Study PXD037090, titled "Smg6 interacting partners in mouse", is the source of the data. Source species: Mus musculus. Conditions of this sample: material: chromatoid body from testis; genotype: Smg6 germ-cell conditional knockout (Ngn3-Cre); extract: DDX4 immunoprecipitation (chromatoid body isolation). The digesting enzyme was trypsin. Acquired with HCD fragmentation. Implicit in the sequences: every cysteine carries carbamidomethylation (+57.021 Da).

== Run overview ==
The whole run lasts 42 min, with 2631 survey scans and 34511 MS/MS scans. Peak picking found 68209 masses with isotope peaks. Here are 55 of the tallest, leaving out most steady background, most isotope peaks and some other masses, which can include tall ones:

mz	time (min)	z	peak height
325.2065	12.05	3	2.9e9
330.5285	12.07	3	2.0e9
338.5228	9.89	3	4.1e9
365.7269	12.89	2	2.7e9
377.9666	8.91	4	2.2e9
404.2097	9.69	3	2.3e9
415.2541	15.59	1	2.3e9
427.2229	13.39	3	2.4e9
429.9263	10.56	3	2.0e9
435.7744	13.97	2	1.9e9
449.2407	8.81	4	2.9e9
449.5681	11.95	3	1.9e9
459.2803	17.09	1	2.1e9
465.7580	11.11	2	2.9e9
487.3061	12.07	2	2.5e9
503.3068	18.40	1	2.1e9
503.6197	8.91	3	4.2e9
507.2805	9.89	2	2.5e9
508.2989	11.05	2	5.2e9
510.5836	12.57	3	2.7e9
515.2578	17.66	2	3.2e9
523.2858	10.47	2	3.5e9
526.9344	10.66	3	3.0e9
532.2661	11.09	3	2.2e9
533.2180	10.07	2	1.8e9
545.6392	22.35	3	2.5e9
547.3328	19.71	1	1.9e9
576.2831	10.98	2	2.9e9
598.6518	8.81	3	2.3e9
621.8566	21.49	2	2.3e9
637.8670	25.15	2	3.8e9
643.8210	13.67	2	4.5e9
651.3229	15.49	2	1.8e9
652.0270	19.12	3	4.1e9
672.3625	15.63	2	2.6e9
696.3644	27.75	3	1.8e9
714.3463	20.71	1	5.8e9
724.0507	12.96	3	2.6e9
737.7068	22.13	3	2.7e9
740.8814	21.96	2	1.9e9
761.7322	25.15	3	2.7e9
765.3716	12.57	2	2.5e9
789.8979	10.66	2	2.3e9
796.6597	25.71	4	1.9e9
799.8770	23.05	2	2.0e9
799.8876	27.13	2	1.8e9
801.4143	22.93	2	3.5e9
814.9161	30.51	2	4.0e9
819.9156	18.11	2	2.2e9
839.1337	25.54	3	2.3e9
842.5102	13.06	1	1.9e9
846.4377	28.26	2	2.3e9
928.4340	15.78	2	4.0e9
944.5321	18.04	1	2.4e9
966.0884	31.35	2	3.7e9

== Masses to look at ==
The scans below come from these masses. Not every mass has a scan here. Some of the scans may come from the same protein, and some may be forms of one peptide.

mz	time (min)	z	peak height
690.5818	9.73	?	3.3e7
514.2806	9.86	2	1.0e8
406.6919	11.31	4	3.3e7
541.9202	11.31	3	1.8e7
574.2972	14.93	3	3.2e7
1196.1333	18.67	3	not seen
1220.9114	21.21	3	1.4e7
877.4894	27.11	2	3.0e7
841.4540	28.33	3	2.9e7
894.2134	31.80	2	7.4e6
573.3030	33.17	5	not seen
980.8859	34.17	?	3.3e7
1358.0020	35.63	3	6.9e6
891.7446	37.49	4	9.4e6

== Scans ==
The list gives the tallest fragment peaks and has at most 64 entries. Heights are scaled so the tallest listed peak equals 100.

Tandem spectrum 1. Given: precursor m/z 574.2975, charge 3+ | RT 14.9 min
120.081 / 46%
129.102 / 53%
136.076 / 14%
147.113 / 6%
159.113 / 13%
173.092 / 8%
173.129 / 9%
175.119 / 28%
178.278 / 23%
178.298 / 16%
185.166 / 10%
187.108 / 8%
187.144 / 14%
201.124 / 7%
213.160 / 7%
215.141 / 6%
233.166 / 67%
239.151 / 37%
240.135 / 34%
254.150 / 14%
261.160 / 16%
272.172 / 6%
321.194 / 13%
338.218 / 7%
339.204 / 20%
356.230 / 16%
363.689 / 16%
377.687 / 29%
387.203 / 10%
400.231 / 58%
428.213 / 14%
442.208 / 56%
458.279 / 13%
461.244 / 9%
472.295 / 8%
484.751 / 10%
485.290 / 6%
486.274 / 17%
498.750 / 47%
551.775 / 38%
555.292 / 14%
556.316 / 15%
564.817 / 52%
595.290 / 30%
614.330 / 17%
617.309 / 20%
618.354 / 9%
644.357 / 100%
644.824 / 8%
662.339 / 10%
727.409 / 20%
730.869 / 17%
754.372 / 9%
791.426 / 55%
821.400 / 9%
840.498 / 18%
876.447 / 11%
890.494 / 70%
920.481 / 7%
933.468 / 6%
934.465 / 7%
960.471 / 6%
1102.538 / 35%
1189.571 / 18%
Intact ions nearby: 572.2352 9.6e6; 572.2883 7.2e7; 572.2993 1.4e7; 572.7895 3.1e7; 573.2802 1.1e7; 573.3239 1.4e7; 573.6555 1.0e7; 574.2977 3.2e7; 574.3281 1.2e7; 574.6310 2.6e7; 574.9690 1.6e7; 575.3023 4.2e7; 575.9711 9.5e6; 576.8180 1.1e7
Labelled peaks: y1 at 175.119; y5 at 618.354; y7 at 876.447; y9 at 1102.538; y9++ at 551.775; y10 at 1189.571; y10++ at 595.290; y11++ at 644.824; y13++ at 730.869; b2 at 261.160; a2 at 233.166; immonium F at 120.081
Candidate sequences:
- FIATVSPEEETDKVR (almost certain, 99%)
Source protein: Leucine-rich repeat and WD repeat-containing protein 1 (LRWD1, Q8BUI3)
Apparently also in the isolation window: SRFPEHELIVDPQR [z=3] - y3 at 400.231; y5 at 614.330; b5 at 617.309; y6 at 727.409; y7 at 840.498

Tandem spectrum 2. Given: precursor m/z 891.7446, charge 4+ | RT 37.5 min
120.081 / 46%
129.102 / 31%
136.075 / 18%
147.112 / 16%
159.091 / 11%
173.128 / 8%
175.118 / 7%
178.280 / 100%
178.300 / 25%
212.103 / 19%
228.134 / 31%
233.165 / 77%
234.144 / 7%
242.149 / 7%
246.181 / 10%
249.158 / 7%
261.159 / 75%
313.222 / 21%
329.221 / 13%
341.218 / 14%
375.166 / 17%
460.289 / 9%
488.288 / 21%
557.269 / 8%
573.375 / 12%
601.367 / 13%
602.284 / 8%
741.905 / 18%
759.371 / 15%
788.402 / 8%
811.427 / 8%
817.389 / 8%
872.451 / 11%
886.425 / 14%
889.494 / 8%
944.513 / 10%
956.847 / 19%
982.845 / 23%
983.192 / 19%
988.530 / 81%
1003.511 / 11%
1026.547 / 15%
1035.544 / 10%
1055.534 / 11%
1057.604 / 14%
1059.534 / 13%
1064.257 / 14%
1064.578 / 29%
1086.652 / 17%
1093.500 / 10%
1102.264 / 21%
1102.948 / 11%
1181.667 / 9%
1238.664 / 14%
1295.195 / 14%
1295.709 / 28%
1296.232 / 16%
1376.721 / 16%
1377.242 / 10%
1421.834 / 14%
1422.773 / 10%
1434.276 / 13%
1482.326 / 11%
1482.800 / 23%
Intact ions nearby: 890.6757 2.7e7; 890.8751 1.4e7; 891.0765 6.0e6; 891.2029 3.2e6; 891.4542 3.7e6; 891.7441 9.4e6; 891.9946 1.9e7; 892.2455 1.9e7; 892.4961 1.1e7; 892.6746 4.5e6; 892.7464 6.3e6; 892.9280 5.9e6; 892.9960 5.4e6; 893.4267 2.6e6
Labelled peaks: y1 at 147.112; y2 at 246.181; y10 at 1086.652; y13 at 1421.834; y21++ at 1181.667; y22++ at 1238.664; y23++ at 1295.195; y26++ at 1482.326; y26+++ at 988.530; y29+++ at 1064.257; b2 at 261.159; b5 at 488.288; b6 at 601.367; y1-H2O at 129.102; y19-H2O++ at 1057.604; a2 at 233.165; a5 at 460.289; a6 at 573.375; int. IGG at 228.134; int. LKA at 313.222; int. IGGL at 341.218; int. PNY at 375.166; immonium F at 120.081; immonium Y at 136.075
Candidate sequences:
- LFIGGLPNYLNDDQVKELLTSFGPLKAFNLVK (highly likely, 90%)
Source protein: Splicing factor U2AF 65 kDa subunit (U2af2, P26369)

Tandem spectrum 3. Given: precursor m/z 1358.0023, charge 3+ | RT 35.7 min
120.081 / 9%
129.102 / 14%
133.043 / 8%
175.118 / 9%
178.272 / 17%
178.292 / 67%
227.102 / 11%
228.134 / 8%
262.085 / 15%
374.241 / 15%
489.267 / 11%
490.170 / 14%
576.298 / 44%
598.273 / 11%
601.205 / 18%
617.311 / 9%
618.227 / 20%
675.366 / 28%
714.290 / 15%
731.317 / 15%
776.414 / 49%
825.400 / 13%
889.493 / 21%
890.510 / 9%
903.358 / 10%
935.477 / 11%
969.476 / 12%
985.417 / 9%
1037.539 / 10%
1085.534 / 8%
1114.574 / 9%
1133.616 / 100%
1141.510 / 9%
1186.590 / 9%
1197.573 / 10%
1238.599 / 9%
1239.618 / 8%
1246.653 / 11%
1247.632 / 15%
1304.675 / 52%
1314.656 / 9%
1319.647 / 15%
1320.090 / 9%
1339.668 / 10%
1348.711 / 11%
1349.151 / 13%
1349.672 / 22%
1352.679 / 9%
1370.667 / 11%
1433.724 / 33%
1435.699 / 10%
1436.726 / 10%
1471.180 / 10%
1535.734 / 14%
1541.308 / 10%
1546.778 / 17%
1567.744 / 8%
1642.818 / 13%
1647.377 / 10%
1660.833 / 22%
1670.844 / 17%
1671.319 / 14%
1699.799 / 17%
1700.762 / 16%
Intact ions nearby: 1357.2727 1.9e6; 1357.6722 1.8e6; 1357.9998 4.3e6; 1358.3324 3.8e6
Labelled peaks: y3 at 374.241; y4 at 489.267; y5 at 576.298; y6 at 675.366; y7 at 776.414; y8 at 889.493; y10 at 1133.616; y12 at 1304.675; y13 at 1433.724; y15 at 1660.833; b2 at 262.085; b4 at 490.170; b5 at 618.227; b6 at 731.317; b8 at 903.358; b15 at 1699.799; y1-H2O at 129.102; y15-H2O at 1642.818; y23-H2O++ at 1314.656; b5-NH3 at 601.205; b6-NH3 at 714.290; b9-NH3 at 985.417; a1 at 133.043; int. PE at 227.102; int. LN at 228.134; int. PELEE at 598.273; immonium F at 120.081
Candidate sequences:
- CTNNQLGDVTALHQFPELEELNLEGNPFLTVSDNLK picked at isotope +2 (more likely than not, 80%)
- CTNNQLGDVTALHQFPELEELN(+0.98)LEGNPFLTVSDNLK picked at isotope +1 (less likely, 5%)
Source protein: Leucine-rich repeat and WD repeat-containing protein 1 (LRWD1, Q8BUI3)

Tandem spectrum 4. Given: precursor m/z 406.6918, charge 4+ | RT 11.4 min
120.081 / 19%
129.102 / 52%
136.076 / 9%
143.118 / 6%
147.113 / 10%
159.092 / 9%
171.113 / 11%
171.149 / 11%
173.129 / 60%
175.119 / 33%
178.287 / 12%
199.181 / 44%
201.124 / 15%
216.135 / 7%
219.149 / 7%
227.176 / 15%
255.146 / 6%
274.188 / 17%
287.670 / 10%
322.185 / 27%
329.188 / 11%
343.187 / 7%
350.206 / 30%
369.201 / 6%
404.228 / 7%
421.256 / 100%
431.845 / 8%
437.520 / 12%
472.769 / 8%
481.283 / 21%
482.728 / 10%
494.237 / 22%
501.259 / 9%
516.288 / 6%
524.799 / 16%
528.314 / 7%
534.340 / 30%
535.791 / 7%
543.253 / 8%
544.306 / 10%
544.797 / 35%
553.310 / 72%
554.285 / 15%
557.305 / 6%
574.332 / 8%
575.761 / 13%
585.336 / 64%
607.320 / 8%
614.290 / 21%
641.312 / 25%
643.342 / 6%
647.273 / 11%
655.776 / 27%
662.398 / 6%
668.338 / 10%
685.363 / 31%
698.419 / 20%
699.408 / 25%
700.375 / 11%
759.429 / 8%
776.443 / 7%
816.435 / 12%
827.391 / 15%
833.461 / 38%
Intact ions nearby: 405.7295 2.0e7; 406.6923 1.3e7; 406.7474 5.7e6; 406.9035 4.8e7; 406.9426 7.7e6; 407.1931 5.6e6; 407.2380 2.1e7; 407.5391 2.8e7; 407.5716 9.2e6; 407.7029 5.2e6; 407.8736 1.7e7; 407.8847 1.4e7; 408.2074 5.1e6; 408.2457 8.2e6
Labelled peaks: y1 at 175.119; y3 at 369.201; y6 at 554.285; y7 at 641.312; y8 at 827.391; y9++ at 482.728; y11++ at 575.761; y12++ at 655.776; y12+++ at 437.520; b2 at 201.124; a2 at 173.129; immonium W at 159.092
Candidate sequences:
- SLICGEHWSGGAHGR (almost certain, 99%)
Source protein: ATP-dependent RNA helicase TDRD9 (Tdrd9, Q14BI7)
Apparently also in the isolation window: LGSKGNQIFVR [z=3] - b2 at 171.113; y2 at 274.188; y3 at 421.256; y4 at 534.340; b6 at 557.305; y5 at 662.398; b7 at 685.363; y6 at 776.443; y7 at 833.461

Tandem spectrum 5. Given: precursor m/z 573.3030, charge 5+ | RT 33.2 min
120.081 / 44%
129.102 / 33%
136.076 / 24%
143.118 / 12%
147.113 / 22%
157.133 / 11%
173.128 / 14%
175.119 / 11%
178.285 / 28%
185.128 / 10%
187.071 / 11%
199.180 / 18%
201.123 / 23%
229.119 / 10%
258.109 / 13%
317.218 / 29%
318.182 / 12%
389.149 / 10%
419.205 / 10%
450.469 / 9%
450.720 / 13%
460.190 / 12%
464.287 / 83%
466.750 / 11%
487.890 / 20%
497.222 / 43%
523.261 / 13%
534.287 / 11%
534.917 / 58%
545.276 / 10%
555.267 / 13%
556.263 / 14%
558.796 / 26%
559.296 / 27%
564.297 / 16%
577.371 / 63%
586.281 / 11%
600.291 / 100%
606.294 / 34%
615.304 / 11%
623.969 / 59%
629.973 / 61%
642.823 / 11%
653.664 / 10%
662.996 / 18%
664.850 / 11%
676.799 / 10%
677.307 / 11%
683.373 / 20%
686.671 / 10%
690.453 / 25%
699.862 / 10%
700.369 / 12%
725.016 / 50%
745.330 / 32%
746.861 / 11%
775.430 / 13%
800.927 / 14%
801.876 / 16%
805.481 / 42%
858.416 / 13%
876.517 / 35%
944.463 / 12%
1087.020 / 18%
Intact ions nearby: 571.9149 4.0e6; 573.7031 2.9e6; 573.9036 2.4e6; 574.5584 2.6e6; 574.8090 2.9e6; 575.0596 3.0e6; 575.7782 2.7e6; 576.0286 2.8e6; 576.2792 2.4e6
Labelled peaks: y1 at 147.113; y3 at 317.218; y4 at 464.287; y5 at 577.371; y6 at 690.453; y7 at 805.481; y8 at 876.517; b3 at 419.205; b4 at 556.263; b11++ at 676.799; b12++ at 745.330; b12+++ at 497.222; b13++ at 801.876; b13+++ at 534.917; b14++ at 858.416; b15+++ at 606.294; b16++ at 944.463; b16+++ at 629.973; b17+++ at 662.996; b18+++ at 686.671; b19++ at 1087.020; b19+++ at 725.016; y1-H2O at 129.102; int. AD at 187.071; int. DL-CO at 201.123; int. DL at 229.119; int. LFG at 318.182; immonium F at 120.081; b11++ iso1 at 677.307
Candidate sequences:
- RFDHMQQHSGQHLITAVADLLFGLK (almost certain, 99%)
Source protein: Alanyl-tRNA editing protein Aarsd1 (Aarsd1, Q3THG9)

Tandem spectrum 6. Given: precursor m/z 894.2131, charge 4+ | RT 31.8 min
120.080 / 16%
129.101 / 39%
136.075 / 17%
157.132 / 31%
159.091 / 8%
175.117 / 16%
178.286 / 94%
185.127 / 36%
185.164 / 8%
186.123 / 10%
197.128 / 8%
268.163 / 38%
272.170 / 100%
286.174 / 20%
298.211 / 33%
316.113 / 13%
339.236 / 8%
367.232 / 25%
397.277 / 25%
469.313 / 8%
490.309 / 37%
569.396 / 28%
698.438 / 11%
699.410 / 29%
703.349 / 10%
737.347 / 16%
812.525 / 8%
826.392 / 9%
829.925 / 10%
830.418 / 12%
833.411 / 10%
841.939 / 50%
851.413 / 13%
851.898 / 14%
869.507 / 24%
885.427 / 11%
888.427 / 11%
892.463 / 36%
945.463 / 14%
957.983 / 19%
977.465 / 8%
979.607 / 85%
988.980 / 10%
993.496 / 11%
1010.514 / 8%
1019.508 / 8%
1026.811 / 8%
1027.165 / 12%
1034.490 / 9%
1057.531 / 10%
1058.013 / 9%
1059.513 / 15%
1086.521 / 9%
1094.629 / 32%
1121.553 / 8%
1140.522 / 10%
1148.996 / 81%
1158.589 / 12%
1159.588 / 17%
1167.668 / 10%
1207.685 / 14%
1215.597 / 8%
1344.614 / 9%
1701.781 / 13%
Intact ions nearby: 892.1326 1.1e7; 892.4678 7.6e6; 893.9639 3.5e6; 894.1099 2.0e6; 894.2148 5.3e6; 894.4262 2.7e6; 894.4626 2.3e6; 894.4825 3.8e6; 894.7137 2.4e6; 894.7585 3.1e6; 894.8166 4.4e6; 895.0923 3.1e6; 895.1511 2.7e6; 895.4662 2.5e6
Labelled peaks: y1 at 175.117; y6 at 699.410; y8 at 869.507; y11 at 1167.668; y16++ at 841.939; y17++ at 892.463; y18++ at 957.983; y19++ at 993.496; y20++ at 1057.531; y27+++ at 977.465; y29+++ at 1059.513; b2 at 185.127; b3 at 298.211; b4 at 397.277; b15++ at 829.925; a2 at 157.132; int. GLP at 268.163; immonium F at 120.080
Candidate sequences:
- AILVVFANKQDMEQAMTPSEMANALGLPALKDR picked at isotope +1 (highly likely, 85%)
Source protein: ADP-ribosylation factor-like protein 1 (Arl1, P61211)

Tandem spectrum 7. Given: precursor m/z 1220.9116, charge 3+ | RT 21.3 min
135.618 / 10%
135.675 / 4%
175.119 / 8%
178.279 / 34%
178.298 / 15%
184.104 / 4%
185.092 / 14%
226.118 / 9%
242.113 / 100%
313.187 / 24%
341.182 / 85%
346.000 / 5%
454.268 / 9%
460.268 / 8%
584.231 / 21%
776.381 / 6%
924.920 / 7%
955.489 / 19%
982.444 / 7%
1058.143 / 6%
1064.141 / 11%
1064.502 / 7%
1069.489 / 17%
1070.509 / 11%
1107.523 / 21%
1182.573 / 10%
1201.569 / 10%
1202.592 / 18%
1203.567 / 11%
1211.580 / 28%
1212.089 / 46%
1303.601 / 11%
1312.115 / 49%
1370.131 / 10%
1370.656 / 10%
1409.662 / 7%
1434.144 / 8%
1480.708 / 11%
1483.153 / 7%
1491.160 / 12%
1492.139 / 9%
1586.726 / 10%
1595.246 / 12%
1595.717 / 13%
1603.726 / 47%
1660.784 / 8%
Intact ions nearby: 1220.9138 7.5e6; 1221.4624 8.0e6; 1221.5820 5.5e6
Labelled peaks: none made
Candidate sequences: unknown

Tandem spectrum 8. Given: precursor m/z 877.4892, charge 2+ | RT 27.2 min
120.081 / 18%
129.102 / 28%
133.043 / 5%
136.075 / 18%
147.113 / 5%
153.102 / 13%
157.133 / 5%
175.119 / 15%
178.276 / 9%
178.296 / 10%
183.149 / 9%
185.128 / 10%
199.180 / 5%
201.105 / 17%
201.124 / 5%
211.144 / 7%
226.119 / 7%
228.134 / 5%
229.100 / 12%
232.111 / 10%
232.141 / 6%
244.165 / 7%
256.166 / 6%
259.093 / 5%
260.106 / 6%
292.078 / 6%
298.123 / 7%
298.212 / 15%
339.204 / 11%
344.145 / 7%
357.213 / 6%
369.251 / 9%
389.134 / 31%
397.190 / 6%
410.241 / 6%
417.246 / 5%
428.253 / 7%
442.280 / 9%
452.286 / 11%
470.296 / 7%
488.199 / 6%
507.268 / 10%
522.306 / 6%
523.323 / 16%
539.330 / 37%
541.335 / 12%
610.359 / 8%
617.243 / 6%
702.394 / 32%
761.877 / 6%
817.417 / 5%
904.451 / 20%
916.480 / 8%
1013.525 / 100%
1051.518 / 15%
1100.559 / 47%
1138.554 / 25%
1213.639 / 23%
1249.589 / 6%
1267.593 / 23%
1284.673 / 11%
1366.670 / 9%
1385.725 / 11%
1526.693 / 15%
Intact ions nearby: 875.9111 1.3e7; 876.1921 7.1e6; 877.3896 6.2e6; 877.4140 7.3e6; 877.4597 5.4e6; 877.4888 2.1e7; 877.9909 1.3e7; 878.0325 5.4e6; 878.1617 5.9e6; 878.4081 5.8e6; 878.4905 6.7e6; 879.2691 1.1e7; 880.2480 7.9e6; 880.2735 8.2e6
Labelled peaks: y1 at 175.119; y3 at 417.246; y8 at 916.480; y9 at 1013.525; y9++ at 507.268; y10 at 1100.559; y11 at 1213.639; y12 at 1284.673; y13 at 1385.725; b2 at 185.128; b3 at 298.212; b4 at 369.251; b5 at 470.296; b6 at 541.335; b5-H2O at 452.286; b6-H2O at 523.323; a2 at 157.133; int. LATA at 357.213
Candidate sequences:
- ALLATALSPPSLSDIER (almost certain, 99%)
Source protein: ATP-dependent RNA helicase TDRD9 (Tdrd9, Q14BI7)

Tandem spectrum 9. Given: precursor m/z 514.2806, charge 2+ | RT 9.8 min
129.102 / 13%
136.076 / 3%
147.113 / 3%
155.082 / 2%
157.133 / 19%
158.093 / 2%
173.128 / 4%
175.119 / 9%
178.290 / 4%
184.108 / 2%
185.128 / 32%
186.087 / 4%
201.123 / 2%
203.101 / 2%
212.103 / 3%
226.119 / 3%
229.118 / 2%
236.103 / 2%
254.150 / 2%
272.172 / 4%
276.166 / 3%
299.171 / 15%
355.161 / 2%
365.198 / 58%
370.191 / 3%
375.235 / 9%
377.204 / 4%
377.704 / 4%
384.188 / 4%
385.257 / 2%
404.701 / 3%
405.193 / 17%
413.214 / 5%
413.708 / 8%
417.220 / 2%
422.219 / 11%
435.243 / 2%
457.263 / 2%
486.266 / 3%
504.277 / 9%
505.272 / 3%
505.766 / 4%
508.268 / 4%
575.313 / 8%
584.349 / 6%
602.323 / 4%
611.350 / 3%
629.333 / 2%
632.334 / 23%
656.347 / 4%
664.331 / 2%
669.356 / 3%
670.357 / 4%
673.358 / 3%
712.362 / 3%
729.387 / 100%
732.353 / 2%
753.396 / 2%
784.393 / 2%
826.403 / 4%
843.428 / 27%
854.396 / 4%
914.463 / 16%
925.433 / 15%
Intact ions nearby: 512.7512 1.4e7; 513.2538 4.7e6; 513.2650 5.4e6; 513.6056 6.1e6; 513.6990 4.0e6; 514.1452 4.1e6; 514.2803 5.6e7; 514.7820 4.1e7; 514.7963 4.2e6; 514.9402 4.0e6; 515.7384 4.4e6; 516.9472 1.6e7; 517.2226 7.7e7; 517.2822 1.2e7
Labelled peaks: y1 at 175.119; y2 at 276.166; y3 at 375.235; y4 at 504.277; y5 at 575.313; y6 at 632.334; y7 at 729.387; y7++ at 365.198; y8 at 843.428; y8++ at 422.219; y9 at 914.463; b2 at 185.128; b3 at 299.171; y1-NH3 at 158.093; y4-H2O at 486.266; y7-NH3 at 712.362; y8-NH3 at 826.403; y8-H2O++ at 413.214; y8-NH3++ at 413.708; a2 at 157.133; p-H2O++ at 505.272; p-NH3++ at 505.766; int. PG at 155.082; int. VT-CO at 173.128; int. NP-CO at 184.108; int. AN at 186.087; int. VT at 201.123; int. NP at 212.103; int. PGA at 226.119; int. EV at 229.118; int. PGAE at 355.161
Candidate sequences:
- IANPGAEVTR (almost certain, 99%)
Source protein: T-complex protein 1 subunit zeta-2 (Cct6b, Q61390)

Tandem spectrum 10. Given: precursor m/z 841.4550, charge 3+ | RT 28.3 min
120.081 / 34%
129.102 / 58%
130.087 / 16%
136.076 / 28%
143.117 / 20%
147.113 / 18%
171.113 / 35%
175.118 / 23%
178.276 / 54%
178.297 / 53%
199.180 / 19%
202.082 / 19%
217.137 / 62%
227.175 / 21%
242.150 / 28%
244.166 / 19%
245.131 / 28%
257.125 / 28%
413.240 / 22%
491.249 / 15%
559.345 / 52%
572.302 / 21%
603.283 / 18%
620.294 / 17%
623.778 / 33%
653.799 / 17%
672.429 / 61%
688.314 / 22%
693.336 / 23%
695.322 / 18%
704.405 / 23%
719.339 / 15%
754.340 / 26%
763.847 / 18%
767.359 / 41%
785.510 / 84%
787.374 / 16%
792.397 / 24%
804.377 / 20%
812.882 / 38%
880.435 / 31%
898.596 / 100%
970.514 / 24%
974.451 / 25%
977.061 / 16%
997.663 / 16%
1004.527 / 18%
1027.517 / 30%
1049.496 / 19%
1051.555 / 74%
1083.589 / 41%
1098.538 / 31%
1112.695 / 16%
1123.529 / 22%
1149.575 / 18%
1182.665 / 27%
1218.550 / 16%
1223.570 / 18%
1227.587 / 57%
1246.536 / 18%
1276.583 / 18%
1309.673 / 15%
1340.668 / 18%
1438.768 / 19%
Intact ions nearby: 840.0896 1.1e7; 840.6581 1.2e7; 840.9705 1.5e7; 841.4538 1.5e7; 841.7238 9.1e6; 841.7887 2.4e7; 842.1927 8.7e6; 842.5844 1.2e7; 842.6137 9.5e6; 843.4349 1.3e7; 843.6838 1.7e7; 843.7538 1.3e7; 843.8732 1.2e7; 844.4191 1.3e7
Labelled peaks: y1 at 147.113; y5 at 559.345; y6 at 672.429; y7 at 785.510; y8 at 898.596; y9 at 997.663; b2 at 171.113; b3 at 242.150; b7 at 693.336; b8 at 792.397; b13 at 1223.570; b17++ at 812.882; y1-H2O at 129.102; y1-NH3 at 130.087; b13-H2O++ at 603.283; b14-H2O++ at 653.799; b16-H2O++ at 754.340; a2 at 143.117; int. IIGE at 413.240
Candidate sequences:
- VAAAQDHVTGDGTTSNVLIIGELLK (highly likely, 90%)
Source protein: T-complex protein 1 subunit zeta-2 (Cct6b, Q61390)

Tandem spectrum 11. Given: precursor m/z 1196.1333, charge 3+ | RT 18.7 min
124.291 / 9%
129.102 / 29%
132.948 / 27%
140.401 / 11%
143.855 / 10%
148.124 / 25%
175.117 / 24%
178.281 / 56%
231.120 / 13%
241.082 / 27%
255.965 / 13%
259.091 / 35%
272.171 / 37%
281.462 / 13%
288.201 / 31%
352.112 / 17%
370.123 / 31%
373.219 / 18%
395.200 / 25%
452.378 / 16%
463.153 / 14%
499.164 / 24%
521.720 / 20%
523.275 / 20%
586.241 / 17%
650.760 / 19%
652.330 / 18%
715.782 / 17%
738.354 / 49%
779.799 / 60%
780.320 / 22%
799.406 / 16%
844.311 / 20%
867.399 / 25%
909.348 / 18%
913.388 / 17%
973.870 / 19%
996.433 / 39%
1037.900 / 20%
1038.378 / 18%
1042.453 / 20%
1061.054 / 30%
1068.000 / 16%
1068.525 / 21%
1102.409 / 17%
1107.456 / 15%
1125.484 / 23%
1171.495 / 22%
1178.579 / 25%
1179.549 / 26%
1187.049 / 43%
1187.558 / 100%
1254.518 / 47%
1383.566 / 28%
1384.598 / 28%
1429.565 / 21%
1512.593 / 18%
Labelled peaks: y1 at 175.117; y2 at 272.171; y3 at 373.219; y6 at 738.354; y7 at 867.399; y8 at 996.433; y9 at 1125.484; y10 at 1254.518; y11 at 1383.566; y12 at 1512.593; b4 at 523.275; b7 at 913.388; b8 at 1042.453; b8++ at 521.720; b9 at 1171.495; b9++ at 586.241; b10++ at 650.760; b11 at 1429.565; b12++ at 779.799; b16++ at 1037.900; b17++ at 1102.409; y9-H2O at 1107.456
Candidate sequences:
- TRQHCTEEEEEEEEEEEEEEEESFMTPR (almost certain, 99%)
Source protein: Serine/threonine-protein phosphatase 4 regulatory subunit 2 (Ppp4r2, Q0VGB7)

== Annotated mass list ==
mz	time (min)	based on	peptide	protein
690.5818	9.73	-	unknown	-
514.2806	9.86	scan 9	IANPGAEVTR	Cct6b
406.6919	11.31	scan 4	SLICGEHWSGGAHGR	Tdrd9
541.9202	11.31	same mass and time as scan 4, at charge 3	SLICGEHWSGGAHGR	Tdrd9
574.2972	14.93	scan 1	FIATVSPEEETDKVR	LRWD1
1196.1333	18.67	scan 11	TRQHCTEEEEEEEEEEEEEEEESFMTPR	Ppp4r2
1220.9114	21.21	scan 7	unknown	-
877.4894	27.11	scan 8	ALLATALSPPSLSDIER	Tdrd9
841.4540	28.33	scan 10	VAAAQDHVTGDGTTSNVLIIGELLK	Cct6b
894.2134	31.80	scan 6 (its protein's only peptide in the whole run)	AILVVFANKQDMEQAMTPSEMANALGLPALKDR picked at isotope +1	Arl1 (rests on one peptide)
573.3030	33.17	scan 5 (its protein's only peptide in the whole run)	RFDHMQQHSGQHLITAVADLLFGLK	Aarsd1 (rests on one peptide)
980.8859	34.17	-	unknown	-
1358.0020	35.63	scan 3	CTNNQLGDVTALHQFPELEELNLEGNPFLTVSDNLK picked at isotope +2 (uncertain)	LRWD1
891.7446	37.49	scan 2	LFIGGLPNYLNDDQVKELLTSFGPLKAFNLVK	U2af2

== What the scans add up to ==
- Scans 1 and 3: 2 peptides of Leucine-rich repeat and WD repeat-containing protein 1 (LRWD1, Q8BUI3). These scans cover residues 76-111 and 152-166 of its 648 residues.
- Scans 4 and 8: 2 peptides of ATP-dependent RNA helicase TDRD9 (Tdrd9, Q14BI7). These scans cover residues 549-565 and 1023-1037 of its 1383 residues.
- Scans 9 and 10: 2 peptides of T-complex protein 1 subunit zeta-2 (Cct6b, Q61390). These scans cover residues 6-15 and 80-104 of its 531 residues.